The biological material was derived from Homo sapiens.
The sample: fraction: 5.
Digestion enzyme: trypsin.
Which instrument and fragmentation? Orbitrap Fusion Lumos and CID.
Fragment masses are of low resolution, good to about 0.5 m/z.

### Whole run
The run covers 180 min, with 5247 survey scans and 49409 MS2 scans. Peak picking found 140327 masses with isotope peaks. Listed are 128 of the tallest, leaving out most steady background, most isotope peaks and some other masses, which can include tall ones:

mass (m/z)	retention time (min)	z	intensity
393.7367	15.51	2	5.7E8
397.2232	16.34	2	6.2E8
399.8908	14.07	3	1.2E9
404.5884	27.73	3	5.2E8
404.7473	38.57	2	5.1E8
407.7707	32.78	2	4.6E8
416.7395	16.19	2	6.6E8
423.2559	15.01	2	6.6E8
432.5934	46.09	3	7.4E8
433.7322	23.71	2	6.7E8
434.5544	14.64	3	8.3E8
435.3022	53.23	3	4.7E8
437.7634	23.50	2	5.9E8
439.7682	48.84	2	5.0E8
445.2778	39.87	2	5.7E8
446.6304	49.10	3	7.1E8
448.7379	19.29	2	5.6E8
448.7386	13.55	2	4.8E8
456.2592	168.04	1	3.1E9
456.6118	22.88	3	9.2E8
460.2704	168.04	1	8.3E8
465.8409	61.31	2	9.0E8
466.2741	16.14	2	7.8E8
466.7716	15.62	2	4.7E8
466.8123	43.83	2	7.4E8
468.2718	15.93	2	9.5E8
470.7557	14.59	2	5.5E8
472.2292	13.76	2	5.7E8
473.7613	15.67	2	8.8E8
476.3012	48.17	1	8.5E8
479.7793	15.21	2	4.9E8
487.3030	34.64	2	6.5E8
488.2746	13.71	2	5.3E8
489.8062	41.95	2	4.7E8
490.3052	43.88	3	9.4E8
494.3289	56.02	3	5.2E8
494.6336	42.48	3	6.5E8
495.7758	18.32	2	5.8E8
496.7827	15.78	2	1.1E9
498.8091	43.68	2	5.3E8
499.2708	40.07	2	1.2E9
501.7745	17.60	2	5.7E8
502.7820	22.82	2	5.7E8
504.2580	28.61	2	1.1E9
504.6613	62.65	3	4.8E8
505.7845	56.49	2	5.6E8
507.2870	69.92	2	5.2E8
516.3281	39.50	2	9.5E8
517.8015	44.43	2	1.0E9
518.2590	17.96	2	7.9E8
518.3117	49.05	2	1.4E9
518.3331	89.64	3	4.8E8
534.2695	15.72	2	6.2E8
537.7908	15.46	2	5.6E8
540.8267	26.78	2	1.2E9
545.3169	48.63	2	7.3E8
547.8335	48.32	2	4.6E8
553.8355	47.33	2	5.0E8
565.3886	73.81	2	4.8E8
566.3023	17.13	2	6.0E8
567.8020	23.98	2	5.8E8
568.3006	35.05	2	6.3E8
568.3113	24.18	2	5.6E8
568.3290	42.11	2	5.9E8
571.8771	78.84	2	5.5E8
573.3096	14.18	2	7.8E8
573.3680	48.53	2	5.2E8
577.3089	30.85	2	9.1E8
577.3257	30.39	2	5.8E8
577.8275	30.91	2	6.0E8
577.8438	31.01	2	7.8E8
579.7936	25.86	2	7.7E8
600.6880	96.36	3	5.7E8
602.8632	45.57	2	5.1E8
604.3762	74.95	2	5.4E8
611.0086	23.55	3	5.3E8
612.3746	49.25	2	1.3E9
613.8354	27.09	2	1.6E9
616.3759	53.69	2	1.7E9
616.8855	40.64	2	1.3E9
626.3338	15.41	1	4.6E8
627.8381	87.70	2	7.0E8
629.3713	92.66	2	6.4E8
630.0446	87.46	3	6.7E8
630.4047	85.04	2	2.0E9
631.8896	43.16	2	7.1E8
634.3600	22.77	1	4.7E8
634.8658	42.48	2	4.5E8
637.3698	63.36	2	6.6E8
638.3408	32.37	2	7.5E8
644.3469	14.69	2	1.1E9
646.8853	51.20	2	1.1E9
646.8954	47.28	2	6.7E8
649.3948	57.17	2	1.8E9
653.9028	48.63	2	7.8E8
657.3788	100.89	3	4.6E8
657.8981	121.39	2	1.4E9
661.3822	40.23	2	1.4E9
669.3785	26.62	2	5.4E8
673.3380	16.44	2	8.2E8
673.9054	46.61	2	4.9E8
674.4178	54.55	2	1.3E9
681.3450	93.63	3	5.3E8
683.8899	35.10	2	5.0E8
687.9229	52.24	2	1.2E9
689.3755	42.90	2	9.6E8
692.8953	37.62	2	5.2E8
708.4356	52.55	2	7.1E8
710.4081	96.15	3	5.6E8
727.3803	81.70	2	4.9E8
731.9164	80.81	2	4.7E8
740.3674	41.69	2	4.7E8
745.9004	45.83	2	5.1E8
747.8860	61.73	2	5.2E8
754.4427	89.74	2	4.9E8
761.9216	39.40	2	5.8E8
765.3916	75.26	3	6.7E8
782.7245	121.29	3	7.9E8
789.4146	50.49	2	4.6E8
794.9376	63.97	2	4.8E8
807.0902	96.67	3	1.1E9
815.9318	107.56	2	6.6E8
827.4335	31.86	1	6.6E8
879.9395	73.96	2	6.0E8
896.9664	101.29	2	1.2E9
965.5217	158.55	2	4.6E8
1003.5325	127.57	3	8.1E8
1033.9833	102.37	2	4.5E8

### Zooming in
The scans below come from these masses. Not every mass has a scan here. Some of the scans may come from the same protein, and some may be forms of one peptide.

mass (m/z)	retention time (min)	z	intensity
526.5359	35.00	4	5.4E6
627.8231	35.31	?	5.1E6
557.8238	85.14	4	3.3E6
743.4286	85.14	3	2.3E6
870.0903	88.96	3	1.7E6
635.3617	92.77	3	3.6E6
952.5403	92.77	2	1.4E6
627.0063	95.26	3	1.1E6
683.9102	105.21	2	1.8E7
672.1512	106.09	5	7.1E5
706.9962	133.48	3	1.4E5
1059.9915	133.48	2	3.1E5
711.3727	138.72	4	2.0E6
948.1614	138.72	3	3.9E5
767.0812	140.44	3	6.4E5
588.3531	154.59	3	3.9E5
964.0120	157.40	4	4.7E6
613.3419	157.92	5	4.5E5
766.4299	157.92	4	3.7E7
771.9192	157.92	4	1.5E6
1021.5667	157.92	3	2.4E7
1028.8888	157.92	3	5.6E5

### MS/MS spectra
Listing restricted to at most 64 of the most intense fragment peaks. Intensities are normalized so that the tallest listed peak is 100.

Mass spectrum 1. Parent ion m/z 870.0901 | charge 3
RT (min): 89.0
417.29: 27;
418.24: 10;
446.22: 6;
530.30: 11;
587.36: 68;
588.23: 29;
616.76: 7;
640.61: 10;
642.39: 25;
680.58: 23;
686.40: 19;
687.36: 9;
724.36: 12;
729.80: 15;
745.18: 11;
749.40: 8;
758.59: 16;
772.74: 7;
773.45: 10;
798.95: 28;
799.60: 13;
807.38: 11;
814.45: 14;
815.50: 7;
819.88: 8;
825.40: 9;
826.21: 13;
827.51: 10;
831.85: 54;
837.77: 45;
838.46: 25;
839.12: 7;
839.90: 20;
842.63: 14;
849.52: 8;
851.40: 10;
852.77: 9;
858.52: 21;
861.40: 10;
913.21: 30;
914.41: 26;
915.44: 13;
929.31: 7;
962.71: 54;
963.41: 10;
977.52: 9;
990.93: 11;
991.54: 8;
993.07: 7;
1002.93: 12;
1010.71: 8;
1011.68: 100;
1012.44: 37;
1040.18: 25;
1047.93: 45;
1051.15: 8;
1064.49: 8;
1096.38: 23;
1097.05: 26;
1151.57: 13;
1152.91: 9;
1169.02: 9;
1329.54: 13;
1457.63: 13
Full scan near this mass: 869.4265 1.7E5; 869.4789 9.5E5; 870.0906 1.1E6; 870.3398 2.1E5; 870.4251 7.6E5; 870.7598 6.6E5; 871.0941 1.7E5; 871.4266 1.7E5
ID: [TMT6plex]-LLGSSASS[Phospho]PGYQSSYQVGINQR
Posterior probability: 35%
Other candidates: [TMT6plex]-LLGSS[Phospho]ASSPGYQSSYQVGINQR 25%; [TMT6plex]-LLGSSAS[Phospho]SPGYQSSYQVGINQR 20%; [TMT6plex]-LLGS[Phospho]SASSPGYQSSYQVGINQR 20%
The doubt is over which residue is modified.
Source protein: CTTNBP2 N-terminal-like protein (CTTNBP2NL, Q9P2B4)
Ions assigned, taking the likeliest candidate: 417.29 = y3, 418.24 = y3+i, 530.30 = y4, 587.36 = y5, 588.23 = y5+i, 616.76 = b11-H3PO4^2, 640.61 = y11^2, 680.58 = b12-H3PO4^2, 686.40 = y6, 724.36 = b13-H3PO4^2, 758.59 = b6, 772.74 = b13^2, 798.95 = y14^2, 807.38 = b14-H2O^2, 814.45 = y7, 815.50 = y7+i, 827.51 = b7-H2O, 837.77 = prec-H3PO4^3, 913.21 = b16-H3PO4^2, 962.71 = b17-H3PO4^2, 977.52 = y8, 990.93 = b18-H3PO4^2, 1011.68 = b17^2, 1040.18 = b18^2, 1064.49 = y9, 1151.57 = y10, 1329.54 = b11, 1457.63 = b12

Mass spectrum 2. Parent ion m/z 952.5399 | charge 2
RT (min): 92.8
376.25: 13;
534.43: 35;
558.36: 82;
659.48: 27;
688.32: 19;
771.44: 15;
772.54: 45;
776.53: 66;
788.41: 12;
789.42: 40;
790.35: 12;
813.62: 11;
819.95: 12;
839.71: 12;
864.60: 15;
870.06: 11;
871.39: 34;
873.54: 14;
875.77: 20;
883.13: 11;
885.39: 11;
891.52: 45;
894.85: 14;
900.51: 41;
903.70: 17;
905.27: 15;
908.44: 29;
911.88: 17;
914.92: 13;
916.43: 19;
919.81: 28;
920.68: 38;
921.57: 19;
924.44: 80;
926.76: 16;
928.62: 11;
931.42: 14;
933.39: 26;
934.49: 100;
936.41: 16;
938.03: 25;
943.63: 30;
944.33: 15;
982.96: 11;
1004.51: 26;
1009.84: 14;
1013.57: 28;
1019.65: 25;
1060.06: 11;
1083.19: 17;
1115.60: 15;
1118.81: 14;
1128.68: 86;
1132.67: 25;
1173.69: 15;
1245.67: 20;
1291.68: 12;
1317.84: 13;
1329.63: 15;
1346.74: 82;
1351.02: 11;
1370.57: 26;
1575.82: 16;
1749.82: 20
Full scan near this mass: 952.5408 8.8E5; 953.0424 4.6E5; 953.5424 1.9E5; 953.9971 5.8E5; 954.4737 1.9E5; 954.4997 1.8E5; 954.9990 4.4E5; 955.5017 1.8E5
ID: [TMT6plex]-VNDTIQIDLETGK[TMT6plex]
Posterior probability: 99%
Source protein: Small ribosomal subunit protein eS4, X isoform (RPS4X, P62701)
Ions assigned: 376.25 = y1, 534.43 = y3, 558.36 = b3, 659.48 = b4, 772.54 = b5, 776.53 = y5, 788.41 = y12^2, 873.54 = y6-H2O, 891.52 = y6, 900.51 = b6, 943.63 = prec-H2O^2, 1004.51 = y7, 1013.57 = b7, 1115.60 = y8-NH3, 1128.68 = b8, 1132.67 = y8, 1245.67 = y9, 1346.74 = y10, 1575.82 = y12

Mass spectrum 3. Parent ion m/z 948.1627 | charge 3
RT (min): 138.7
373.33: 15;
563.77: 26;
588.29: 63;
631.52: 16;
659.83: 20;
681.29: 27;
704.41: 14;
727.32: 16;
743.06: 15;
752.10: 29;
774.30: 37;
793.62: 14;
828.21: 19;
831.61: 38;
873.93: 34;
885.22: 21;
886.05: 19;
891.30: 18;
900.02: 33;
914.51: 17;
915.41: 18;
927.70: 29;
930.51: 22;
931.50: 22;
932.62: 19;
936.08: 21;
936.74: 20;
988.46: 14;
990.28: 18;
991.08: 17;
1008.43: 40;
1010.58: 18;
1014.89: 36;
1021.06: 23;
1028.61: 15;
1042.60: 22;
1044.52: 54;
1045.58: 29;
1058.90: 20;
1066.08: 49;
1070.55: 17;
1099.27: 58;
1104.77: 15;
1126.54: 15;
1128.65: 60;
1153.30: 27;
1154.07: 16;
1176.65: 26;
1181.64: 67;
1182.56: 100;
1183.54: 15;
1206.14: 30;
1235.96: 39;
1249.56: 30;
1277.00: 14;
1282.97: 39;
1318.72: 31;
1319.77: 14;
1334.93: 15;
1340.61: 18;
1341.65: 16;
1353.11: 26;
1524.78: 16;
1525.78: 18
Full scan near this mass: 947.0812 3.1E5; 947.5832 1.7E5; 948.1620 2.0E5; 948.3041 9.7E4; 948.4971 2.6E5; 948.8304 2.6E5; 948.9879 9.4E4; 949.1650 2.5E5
ID: [TMT6plex]-DQDWPALAVDLAHHLQVSEDVVR
Posterior probability: 99%
Source protein: Rab3 GTPase-activating protein non-catalytic subunit (RAB3GAP2, Q9H2M9)
Ions assigned: 373.33 = y3, 588.29 = b3, 659.83 = y11^2, 704.41 = y6, 727.32 = b11^2, 743.06 = y13-H2O^2 or b18^3, 752.10 = y13^2, 774.30 = b4, 831.61 = b13^2, 900.02 = b14^2, 914.51 = y8-NH3 or a6, 931.50 = y8, 1044.52 = y9, 1045.58 = y9+i, 1070.55 = b17^2, 1104.77 = b18-H2O^2, 1126.54 = b8, 1176.65 = y21-H2O^2, 1181.64 = y10, 1235.96 = b20^2, 1249.56 = y22^2, 1318.72 = y11, 1319.77 = y11+i, 1334.93 = b22^2, 1340.61 = b10, 1341.65 = b10+i, 1524.78 = b12, 1525.78 = b12+i

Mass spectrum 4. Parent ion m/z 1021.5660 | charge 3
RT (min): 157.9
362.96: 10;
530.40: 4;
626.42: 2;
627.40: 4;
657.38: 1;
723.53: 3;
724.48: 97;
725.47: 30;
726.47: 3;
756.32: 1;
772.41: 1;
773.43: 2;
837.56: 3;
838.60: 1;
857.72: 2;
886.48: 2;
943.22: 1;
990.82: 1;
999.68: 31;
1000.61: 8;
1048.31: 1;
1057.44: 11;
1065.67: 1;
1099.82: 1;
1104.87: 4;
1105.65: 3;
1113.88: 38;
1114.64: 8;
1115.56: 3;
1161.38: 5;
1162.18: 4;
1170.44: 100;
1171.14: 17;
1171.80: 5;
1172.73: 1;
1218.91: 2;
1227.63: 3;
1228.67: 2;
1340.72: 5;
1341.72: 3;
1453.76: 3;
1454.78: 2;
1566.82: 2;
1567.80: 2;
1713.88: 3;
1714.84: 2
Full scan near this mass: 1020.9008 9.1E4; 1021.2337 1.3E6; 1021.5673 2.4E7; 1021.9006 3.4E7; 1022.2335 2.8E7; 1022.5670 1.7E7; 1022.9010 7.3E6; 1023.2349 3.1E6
ID: [TMT6plex]-QEGLDGGLPEEVLFGNLDLLPPPGK[TMT6plex]
Posterior probability: 99%
Source protein: Cell cycle and apoptosis regulator protein 2 (CCAR2, Q8N163)
Ions assigned: 362.96 = y5^2, 530.40 = y3, 627.40 = y4, 657.38 = b4, 724.48 = y5, 725.47 = y5+i, 772.41 = b5, 837.56 = y6, 838.60 = y6+i, 886.48 = b7, 999.68 = b17^2, 1057.44 = b18^2, 1065.67 = y8, 1113.88 = b19^2, 1161.38 = b20-H2O^2, 1170.44 = b20^2, 1453.76 = b12, 1454.78 = b12+i, 1566.82 = b13, 1713.88 = b14, 1714.84 = b14+i

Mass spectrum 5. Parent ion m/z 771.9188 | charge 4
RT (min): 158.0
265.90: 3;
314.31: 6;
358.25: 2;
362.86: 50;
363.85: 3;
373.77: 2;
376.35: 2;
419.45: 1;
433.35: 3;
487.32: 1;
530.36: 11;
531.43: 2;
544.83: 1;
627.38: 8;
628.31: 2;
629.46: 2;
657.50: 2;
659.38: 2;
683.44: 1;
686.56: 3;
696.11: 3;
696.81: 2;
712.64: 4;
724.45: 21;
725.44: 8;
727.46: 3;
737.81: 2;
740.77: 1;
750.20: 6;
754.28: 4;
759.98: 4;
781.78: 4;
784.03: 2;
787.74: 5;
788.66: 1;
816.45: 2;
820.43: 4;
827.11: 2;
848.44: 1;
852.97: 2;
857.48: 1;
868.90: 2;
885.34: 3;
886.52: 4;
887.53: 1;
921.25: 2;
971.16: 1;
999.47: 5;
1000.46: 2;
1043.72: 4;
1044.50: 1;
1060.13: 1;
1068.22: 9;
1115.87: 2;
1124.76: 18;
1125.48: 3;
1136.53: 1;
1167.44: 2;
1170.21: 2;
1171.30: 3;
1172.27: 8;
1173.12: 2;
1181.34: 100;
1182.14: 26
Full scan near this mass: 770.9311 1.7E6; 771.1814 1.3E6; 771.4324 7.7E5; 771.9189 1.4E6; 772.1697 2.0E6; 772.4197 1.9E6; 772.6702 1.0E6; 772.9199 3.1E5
Against scan 4, this peptide measures about 21.97 Da heavier. The peaks in common include scan 4's b4, b7, y3, y4, y5 and y5^2. Shifted by that mass, divided by the ion's charge: scan 4's b18^2 to 1068.22, b19^2 to 1124.76, b20^2 to 1181.34.
ID: [TMT6plex]-QEGLDGGLPEEVLFGNLDLLPPPGK[TMT6plex] and a sodium ion in place of a proton (+21.982 Da), position not fixed by the fragments
Posterior probability: 90%
Source protein: Cell cycle and apoptosis regulator protein 2 (CCAR2, Q8N163)
Ions assigned: 314.31 = y4^2, 362.86 = y5^2, 433.35 = y2, 530.36 = y3, 531.43 = y3+i, 627.38 = y4, 628.31 = y4+i, 657.50 = b4, 686.56 = y11^2, 724.45 = y5, 725.44 = y5+i, 727.46 = b12^2, 759.98 = y12^2, 784.03 = b13^2, 886.52 = b7, 887.53 = b7+i, 1043.72 = y17^2, 1068.22 = b18^2, 1124.76 = b19^2, 1172.27 = b20-H2O^2, 1181.34 = b20^2

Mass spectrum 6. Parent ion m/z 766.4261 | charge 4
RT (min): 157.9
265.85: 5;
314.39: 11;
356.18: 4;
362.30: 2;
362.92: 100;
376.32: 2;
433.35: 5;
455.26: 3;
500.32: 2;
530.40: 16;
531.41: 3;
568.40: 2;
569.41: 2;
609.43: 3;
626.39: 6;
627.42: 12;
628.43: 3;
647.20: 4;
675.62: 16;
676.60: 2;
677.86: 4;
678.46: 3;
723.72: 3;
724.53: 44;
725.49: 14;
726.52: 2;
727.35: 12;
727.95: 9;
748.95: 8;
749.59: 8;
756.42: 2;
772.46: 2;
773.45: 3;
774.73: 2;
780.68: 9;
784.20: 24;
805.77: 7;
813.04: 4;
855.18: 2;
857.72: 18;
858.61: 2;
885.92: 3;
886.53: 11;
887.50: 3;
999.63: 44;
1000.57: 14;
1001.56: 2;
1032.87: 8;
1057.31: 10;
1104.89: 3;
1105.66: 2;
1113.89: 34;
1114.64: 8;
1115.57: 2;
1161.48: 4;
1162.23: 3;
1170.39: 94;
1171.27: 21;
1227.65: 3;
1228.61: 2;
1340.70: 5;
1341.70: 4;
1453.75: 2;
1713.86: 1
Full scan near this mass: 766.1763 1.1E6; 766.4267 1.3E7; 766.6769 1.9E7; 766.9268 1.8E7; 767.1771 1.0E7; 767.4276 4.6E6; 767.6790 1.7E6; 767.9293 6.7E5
The same neutral mass as scan 4, at another charge and at about the same time. Recurring here: that scan's b14, b18^2, b19^2, b20^2, y3, y4, y5 and y5^2.
ID: [TMT6plex]-QEGLDGGLPEEVLFGNLDLLPPPGK[TMT6plex]
Posterior probability: 99%
Source protein: Cell cycle and apoptosis regulator protein 2 (CCAR2, Q8N163)
Ions assigned: 265.85 = y3^2, 314.39 = y4^2, 362.92 = y5^2, 376.32 = y1, 433.35 = y2, 530.40 = y3, 531.41 = y3+i, 609.43 = y4-H2O, 627.42 = y4, 628.43 = y4+i, 647.20 = y10^2, 675.62 = y11^2, 677.86 = b11^2, 724.53 = y5, 725.49 = y5+i, 727.35 = b12^2, 748.95 = y12^2, 772.46 = b5, 784.20 = b13^2, 805.77 = y13^2, 857.72 = b14^2, 886.53 = b7, 887.50 = b7+i, 999.63 = b8 or b17^2, 1032.87 = y17^2, 1057.31 = b18^2, 1113.89 = b19^2, 1170.39 = b20^2, 1453.75 = b12, 1713.86 = b14

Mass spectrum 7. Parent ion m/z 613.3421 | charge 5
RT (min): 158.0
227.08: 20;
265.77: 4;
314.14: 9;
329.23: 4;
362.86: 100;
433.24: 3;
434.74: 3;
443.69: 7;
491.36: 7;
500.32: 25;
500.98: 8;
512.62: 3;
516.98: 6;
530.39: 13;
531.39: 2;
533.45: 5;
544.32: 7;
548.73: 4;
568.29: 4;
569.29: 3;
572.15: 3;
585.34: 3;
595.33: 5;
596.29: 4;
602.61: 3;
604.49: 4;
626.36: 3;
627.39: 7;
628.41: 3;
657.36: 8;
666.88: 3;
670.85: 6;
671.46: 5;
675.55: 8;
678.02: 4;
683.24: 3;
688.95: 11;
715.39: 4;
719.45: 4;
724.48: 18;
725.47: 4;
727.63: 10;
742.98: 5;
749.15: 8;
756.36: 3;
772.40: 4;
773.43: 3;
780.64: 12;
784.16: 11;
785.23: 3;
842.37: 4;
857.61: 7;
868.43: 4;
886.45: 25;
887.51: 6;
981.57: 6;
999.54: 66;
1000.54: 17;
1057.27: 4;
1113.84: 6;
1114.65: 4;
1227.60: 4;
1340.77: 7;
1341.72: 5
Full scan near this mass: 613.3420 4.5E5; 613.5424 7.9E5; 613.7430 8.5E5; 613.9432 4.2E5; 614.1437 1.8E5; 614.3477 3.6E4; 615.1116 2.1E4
Same neutral mass as scan 6, in a different charge state and at about the same time. Recurring here: scan 6's y3, y3^2, y4, y4^2, y5, y5^2, y11^2 and y12^2.
ID: [TMT6plex]-QEGLDGGLPEEVLFGNLDLLPPPGK[TMT6plex]
Posterior probability: 99%
Source protein: Cell cycle and apoptosis regulator protein 2 (CCAR2, Q8N163)
Ions assigned: 265.77 = y3^2, 314.14 = y4^2, 362.86 = y5^2, 433.24 = y2, 500.32 = b8^2, 530.39 = y3, 531.39 = y3+i, 533.45 = y8^2, 544.32 = b3, 627.39 = y4, 628.41 = y4+i, 657.36 = b4, 675.55 = y11^2, 724.48 = y5, 725.47 = y5+i, 727.63 = b12^2, 749.15 = y12^2, 772.40 = b5, 784.16 = b13^2, 857.61 = b14^2, 868.43 = b7-H2O, 886.45 = b7, 887.51 = b7+i, 981.57 = b8-H2O, 999.54 = b8 or b17^2

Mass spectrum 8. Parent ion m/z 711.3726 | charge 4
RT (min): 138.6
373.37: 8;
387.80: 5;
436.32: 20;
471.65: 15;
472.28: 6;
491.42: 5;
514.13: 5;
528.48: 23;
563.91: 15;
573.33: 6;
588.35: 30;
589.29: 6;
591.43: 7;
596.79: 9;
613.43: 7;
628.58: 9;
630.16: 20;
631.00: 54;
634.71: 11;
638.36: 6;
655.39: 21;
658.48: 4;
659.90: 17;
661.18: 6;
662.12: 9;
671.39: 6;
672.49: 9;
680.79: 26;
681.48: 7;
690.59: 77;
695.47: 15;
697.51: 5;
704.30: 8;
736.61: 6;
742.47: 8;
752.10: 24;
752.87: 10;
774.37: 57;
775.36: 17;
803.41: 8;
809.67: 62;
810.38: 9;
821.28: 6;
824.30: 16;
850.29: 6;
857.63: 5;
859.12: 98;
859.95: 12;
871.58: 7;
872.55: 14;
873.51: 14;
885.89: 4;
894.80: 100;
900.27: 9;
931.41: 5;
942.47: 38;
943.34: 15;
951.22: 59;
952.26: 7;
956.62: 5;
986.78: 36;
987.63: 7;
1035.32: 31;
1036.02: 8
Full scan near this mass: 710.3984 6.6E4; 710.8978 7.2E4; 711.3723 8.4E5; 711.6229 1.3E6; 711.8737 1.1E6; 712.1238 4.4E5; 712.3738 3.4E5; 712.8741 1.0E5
Same neutral mass as scan 3, in a different charge state and at about the same time. The peaks in common include scan 3's b3, b4, b14^2, y3, y6, y8, y11^2 and y13^2.
ID: [TMT6plex]-DQDWPALAVDLAHHLQVSEDVVR
Posterior probability: 99%
Source protein: Rab3 GTPase-activating protein non-catalytic subunit (RAB3GAP2, Q9H2M9)
Ions assigned: 373.37 = y3, 588.35 = b3, 589.29 = b3+i, 596.79 = y16^3, 634.71 = y17^3, 659.90 = y11^2, 690.59 = y19^3, 695.47 = y12^2, 704.30 = y6, 752.10 = y13^2, 774.37 = b4, 775.36 = b4+i, 803.41 = y7, 809.67 = y14^2, 824.30 = b20^3, 859.12 = y15^2, 871.58 = b5, 894.80 = y16^2, 900.27 = b14^2, 931.41 = y8, 942.47 = b6, 943.34 = b6+i, 951.22 = y17^2, 956.62 = b15^2, 986.78 = y18^2, 1035.32 = y19^2

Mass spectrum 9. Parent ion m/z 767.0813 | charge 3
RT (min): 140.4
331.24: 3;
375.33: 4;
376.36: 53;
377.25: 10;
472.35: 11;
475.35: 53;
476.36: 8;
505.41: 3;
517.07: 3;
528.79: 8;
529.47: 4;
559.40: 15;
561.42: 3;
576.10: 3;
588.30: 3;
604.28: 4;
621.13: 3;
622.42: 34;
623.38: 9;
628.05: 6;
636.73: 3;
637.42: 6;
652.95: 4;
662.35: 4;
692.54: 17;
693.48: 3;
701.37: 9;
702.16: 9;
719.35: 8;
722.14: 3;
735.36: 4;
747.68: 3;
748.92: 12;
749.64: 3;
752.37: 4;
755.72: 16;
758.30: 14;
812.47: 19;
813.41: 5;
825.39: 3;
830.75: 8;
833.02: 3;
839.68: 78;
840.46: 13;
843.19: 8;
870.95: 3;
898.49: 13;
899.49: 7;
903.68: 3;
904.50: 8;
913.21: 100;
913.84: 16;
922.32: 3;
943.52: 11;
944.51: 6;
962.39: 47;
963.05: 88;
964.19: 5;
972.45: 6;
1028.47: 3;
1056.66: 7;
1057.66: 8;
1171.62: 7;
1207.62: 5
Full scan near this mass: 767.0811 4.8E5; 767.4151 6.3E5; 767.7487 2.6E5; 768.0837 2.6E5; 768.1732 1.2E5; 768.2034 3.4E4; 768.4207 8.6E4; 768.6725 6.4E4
ID: [TMT6plex]-EISPGVMIDTEEFFVK[TMT6plex]
Posterior probability: 99%
Source protein: Chromodomain-helicase-DNA-binding protein 9 (CHD9, Q3L8U1)
Ions assigned: 331.24 = a1, 376.36 = y1, 377.25 = y1+i, 472.35 = b2, 475.35 = y2, 476.36 = y2+i, 528.79 = b8^2, 559.40 = b3, 622.42 = y3, 623.38 = y3+i, 692.54 = b11-H2O^2, 701.37 = b11^2, 812.47 = b6, 839.68 = b13^2, 870.95 = y13^2, 898.49 = y5, 899.49 = y5+i, 913.21 = b14^2, 943.52 = b7, 944.51 = b7+i, 962.39 = b15^2, 1056.66 = b8, 1171.62 = b9

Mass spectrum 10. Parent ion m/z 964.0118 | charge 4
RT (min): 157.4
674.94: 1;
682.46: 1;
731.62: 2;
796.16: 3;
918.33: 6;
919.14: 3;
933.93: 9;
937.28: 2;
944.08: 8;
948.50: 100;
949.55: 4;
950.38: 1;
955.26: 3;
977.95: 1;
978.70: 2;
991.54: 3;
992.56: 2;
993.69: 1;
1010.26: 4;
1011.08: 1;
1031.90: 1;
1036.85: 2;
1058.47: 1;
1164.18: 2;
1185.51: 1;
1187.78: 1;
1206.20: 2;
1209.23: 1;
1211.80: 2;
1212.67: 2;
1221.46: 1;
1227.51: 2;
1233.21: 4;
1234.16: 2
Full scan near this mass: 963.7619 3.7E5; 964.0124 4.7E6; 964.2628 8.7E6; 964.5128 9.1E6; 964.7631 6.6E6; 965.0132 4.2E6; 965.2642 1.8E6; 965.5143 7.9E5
ID: [TMT6plex]-AFAMIIDK[TMT6plex]LEEDINSSM[Oxidation]TNSTAASRPPVTLR
Posterior probability: 60%
Other candidates: none of these 40%
Source protein: Poly(rC)-binding protein 1 (PCBP1, Q15365), if the peptide is right
Ions assigned: 796.16 = b10^2, 978.70 = y9-H2O, 991.54 = b7, 992.56 = b7+i, 1010.26 = y19^2

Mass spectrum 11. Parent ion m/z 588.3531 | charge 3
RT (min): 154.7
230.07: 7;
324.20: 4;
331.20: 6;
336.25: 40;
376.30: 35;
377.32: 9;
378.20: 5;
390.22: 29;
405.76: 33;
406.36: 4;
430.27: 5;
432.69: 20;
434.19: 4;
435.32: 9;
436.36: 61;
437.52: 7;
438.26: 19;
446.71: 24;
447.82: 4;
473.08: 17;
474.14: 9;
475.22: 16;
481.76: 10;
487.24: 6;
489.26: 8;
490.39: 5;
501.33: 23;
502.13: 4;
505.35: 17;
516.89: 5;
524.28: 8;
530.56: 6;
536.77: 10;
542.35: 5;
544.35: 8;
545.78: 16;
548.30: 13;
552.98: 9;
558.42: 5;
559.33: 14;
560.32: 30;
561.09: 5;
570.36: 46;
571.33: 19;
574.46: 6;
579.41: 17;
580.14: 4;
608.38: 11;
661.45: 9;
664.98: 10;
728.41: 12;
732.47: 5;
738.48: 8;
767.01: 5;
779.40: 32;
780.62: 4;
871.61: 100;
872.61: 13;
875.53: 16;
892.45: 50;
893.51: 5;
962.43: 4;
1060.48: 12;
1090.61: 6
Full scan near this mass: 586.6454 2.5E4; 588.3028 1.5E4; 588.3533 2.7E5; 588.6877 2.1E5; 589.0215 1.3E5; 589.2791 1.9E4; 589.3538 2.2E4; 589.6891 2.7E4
ID: [TMT6plex]-LREC[Trioxidation]LPLIIFLR
Posterior probability: 85%
Other candidates: none of these 15%
Source protein: Small ribosomal subunit protein eS4, X isoform (RPS4X, P62701)
Ions assigned: 331.20 = y5^2, 390.22 = b4^2, 435.32 = y3, 436.36 = y7^2, 446.71 = b5^2, 548.30 = y4, 608.38 = b8^2, 661.45 = y5, 664.98 = b9^2, 738.48 = b10^2, 779.40 = b4, 871.61 = y7, 872.61 = y7+i, 875.53 = b5-NH3, 892.45 = b5, 893.51 = b5+i

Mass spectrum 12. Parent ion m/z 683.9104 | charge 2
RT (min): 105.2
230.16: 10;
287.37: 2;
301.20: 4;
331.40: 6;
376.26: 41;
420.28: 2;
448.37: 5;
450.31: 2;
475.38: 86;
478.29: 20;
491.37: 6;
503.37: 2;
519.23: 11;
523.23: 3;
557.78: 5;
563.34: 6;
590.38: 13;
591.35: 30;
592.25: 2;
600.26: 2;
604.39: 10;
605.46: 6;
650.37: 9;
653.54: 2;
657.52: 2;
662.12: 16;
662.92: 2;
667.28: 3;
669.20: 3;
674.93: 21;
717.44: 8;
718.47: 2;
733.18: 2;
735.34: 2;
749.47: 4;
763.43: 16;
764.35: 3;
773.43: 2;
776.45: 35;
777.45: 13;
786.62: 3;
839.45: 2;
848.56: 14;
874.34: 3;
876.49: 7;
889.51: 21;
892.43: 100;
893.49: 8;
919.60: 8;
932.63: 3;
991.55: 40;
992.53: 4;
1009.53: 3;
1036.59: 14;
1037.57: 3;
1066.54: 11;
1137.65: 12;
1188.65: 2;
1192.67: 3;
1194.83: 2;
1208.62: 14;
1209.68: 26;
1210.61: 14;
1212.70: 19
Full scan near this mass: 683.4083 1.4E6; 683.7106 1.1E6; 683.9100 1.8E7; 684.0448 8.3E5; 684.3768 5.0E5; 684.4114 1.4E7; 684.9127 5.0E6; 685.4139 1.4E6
ID: [TMT6plex]-AFAMIIDK[TMT6plex]
Posterior probability: 99%
Source protein: Poly(rC)-binding protein 1 (PCBP1, Q15365) (or a close relative)
Ions assigned: 301.20 = b1, 376.26 = y1, 420.28 = a2, 448.37 = b2, 519.23 = b3, 604.39 = y3, 650.37 = b4, 674.93 = prec-H2O^2, 717.44 = y4, 718.47 = y4+i, 763.43 = b5, 764.35 = b5+i, 848.56 = y5, 876.49 = b6, 919.60 = y6, 991.55 = b7, 992.53 = b7+i, 1066.54 = y7

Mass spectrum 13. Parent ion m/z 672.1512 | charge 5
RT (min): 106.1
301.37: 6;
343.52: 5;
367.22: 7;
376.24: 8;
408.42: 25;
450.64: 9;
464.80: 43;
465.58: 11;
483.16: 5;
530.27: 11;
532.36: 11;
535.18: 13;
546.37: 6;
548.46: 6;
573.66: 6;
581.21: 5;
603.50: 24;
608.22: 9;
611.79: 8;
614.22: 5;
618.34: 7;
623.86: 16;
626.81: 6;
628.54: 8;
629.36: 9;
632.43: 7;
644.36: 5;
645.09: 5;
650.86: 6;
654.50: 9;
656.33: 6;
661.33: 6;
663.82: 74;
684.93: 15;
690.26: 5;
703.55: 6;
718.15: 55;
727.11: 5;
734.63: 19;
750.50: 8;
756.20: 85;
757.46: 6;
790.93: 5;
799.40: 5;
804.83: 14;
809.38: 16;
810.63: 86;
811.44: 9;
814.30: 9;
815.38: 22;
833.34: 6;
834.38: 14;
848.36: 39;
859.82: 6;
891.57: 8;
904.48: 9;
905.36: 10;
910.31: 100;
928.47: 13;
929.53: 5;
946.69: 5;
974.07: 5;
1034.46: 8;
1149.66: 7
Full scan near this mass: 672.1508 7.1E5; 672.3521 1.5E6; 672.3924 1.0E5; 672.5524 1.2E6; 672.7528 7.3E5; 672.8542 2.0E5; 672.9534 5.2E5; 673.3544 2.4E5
ID: [TMT6plex]-HYVGELYNYGVDHLGEEAILQVHDK[TMT6plex]
Posterior probability: 99%
Source protein: Rab3 GTPase-activating protein non-catalytic subunit (RAB3GAP2, Q9H2M9)
Ions assigned: 367.22 = b1, 376.24 = y1, 408.42 = b5^2, 464.80 = b6^2, 530.27 = b2, 546.37 = b7^2, 603.50 = b8^2, 611.79 = y14^3, 629.36 = b3, 663.82 = y16^3, 684.93 = b9^2, 718.15 = y17^3, 734.63 = y11^2, 756.20 = y18^3, 790.93 = y12^2, 810.63 = y19^3, 815.38 = b5, 848.36 = y20^3, 910.31 = y22^3, 928.47 = b6, 929.53 = b6+i, 974.07 = b15^2

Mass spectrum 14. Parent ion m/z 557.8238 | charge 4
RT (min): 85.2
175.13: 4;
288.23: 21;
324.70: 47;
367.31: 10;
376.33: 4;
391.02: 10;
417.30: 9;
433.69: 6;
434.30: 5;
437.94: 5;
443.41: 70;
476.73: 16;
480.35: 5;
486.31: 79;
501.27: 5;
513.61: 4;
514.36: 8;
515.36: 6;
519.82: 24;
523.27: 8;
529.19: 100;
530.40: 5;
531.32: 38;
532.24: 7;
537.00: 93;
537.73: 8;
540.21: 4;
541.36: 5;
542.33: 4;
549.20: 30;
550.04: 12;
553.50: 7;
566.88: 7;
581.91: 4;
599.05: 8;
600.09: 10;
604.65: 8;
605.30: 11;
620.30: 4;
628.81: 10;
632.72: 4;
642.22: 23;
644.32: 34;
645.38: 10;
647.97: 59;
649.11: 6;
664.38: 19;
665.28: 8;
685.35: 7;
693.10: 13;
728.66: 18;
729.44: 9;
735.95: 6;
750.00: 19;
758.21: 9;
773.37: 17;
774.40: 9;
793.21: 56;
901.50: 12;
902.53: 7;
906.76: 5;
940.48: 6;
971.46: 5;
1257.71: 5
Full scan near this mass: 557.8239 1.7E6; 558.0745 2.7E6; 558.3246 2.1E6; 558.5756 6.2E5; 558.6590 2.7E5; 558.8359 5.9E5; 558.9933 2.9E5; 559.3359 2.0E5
ID: [TMT6plex]-K[TMT6plex]RLDQVEQELNELR
Posterior probability: 99%
Source protein: Structural maintenance of chromosomes protein 3 (SMC3, Q9UQE7)
Ions assigned: 175.13 = y1, 288.23 = y2, 417.30 = y3, 443.41 = b7^3, 486.31 = b4^2 or b8^3, 514.36 = y4-NH3, 529.19 = b9^3, 531.32 = y4, 532.24 = y4+i, 600.09 = b6^2, 620.30 = y10-H2O^2, 644.32 = y5, 645.38 = y5+i, 647.97 = b12^3, 664.38 = b7^2, 728.66 = b8^2, 773.37 = y6, 774.40 = y6+i, 793.21 = b9^2, 901.50 = y7, 902.53 = y7+i, 906.76 = b11^2, 1257.71 = y10

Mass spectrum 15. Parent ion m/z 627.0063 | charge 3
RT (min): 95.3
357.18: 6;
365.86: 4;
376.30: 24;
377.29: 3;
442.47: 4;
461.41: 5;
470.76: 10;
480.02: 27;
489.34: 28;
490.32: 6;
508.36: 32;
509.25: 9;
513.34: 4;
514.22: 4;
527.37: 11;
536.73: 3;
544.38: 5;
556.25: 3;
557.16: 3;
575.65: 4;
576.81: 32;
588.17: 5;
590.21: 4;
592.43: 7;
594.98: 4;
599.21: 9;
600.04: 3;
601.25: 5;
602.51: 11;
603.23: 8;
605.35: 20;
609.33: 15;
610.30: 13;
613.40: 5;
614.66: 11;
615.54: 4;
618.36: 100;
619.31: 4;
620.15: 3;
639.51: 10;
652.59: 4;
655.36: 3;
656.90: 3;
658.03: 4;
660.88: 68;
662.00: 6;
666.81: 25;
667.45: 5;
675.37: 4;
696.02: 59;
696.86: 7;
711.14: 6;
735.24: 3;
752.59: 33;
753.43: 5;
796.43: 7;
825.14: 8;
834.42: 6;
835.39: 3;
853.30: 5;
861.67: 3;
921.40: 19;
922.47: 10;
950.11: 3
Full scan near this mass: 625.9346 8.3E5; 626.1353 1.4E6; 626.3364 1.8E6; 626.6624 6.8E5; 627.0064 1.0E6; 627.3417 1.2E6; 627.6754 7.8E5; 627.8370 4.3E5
ID: [TMT6plex]-C[Carbamidomethyl]SEEVSPMQLIK[TMT6plex]
Posterior probability: 90%
Source protein: E3 ubiquitin-protein ligase RNF213 (RNF213, Q63HN8)
Ions assigned: 376.30 = y1, 377.29 = y1+i, 480.02 = y6^2, 489.34 = y2, 490.32 = y2+i, 602.51 = y3, 639.51 = b9^2, 696.02 = b10^2, 735.24 = b4, 752.59 = b11^2, 834.42 = b5, 835.39 = b5+i, 861.67 = y5, 921.40 = b6, 922.47 = b6+i

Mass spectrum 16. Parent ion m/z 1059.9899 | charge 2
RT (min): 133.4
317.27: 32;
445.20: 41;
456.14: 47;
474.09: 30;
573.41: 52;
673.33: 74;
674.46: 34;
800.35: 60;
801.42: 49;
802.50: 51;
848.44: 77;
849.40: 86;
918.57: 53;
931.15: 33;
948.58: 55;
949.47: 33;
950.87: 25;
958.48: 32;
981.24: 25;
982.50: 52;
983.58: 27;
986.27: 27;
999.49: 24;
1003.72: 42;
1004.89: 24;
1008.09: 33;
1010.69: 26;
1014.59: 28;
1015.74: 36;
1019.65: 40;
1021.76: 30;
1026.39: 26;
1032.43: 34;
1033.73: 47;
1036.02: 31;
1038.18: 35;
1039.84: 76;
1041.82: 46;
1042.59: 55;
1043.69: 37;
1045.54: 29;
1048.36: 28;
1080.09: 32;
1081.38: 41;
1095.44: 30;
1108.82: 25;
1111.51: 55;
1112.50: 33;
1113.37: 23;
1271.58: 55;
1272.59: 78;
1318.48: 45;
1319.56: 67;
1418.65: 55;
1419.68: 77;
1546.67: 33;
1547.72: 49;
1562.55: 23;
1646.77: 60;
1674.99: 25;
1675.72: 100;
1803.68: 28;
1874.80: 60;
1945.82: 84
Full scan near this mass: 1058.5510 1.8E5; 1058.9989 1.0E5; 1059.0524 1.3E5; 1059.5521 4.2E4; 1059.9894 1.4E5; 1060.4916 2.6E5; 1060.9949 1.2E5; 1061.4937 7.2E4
ID: [Acetyl]-AC[Carbamidomethyl]SIVQFC[Carbamidomethyl]YFQDLQAAR
Posterior probability: 99%
Source protein: Rab3 GTPase-activating protein non-catalytic subunit (RAB3GAP2, Q9H2M9)
Ions assigned: 317.27 = y3, 445.20 = y4, 456.14 = b4-H2O, 474.09 = b4, 573.41 = b5, 673.33 = y6, 674.46 = y6+i, 801.42 = y7, 848.44 = b7, 948.58 = y8, 949.47 = y8+i, 1003.72 = y16^2, 1111.51 = y9, 1112.50 = y9+i, 1271.58 = y10, 1318.48 = b10, 1418.65 = y11, 1546.67 = y12

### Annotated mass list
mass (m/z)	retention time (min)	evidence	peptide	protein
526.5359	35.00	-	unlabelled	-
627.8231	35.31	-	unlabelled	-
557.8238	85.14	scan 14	[TMT6plex]-K[TMT6plex]RLDQVEQELNELR	SMC3
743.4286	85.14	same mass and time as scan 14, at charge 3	[TMT6plex]-K[TMT6plex]RLDQVEQELNELR	SMC3
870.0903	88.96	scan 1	[TMT6plex]-LLGSSASS[Phospho]PGYQSSYQVGINQR (site uncertain)	CTTNBP2NL
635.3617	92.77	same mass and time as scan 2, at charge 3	[TMT6plex]-VNDTIQIDLETGK[TMT6plex]	RPS4X
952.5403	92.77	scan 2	[TMT6plex]-VNDTIQIDLETGK[TMT6plex]	RPS4X
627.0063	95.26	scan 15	[TMT6plex]-C[Carbamidomethyl]SEEVSPMQLIK[TMT6plex]	RNF213
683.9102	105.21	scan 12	[TMT6plex]-AFAMIIDK[TMT6plex]	PCBP1 (or a close relative)
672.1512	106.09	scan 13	[TMT6plex]-HYVGELYNYGVDHLGEEAILQVHDK[TMT6plex]	RAB3GAP2
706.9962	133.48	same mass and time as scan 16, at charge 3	[Acetyl]-AC[Carbamidomethyl]SIVQFC[Carbamidomethyl]YFQDLQAAR	RAB3GAP2
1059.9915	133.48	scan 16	[Acetyl]-AC[Carbamidomethyl]SIVQFC[Carbamidomethyl]YFQDLQAAR	RAB3GAP2
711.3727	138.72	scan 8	[TMT6plex]-DQDWPALAVDLAHHLQVSEDVVR	RAB3GAP2
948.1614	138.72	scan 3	[TMT6plex]-DQDWPALAVDLAHHLQVSEDVVR	RAB3GAP2
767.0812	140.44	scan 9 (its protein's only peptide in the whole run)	[TMT6plex]-EISPGVMIDTEEFFVK[TMT6plex]	CHD9 (rests on one peptide)
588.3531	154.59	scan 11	[TMT6plex]-LREC[Trioxidation]LPLIIFLR	RPS4X
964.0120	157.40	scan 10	[TMT6plex]-AFAMIIDK[TMT6plex]LEEDINSSM[Oxidation]TNSTAASRPPVTLR (uncertain)	PCBP1, if the peptide is right
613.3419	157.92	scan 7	[TMT6plex]-QEGLDGGLPEEVLFGNLDLLPPPGK[TMT6plex]	CCAR2
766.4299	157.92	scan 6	[TMT6plex]-QEGLDGGLPEEVLFGNLDLLPPPGK[TMT6plex]	CCAR2
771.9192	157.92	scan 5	[TMT6plex]-QEGLDGGLPEEVLFGNLDLLPPPGK[TMT6plex] with a sodium ion in place of a proton (+21.982 Da); the site is not settled	CCAR2
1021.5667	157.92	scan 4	[TMT6plex]-QEGLDGGLPEEVLFGNLDLLPPPGK[TMT6plex]	CCAR2
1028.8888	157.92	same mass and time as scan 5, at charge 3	[TMT6plex]-QEGLDGGLPEEVLFGNLDLLPPPGK[TMT6plex], carrying a sodium ion in place of a proton (+21.982 Da) at an undetermined site	CCAR2

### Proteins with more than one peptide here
- Scans 2 and 11: 2 peptides of Small ribosomal subunit protein eS4, X isoform (RPS4X, P62701). These scans cover residues 38-49 and 156-168 of its 263 residues.
- Scans 3, 8, 13 and 16: 3 peptides of Rab3 GTPase-activating protein non-catalytic subunit (RAB3GAP2, Q9H2M9). These scans cover residues 2-18, 1249-1271 and 1273-1297 of its 1393 residues.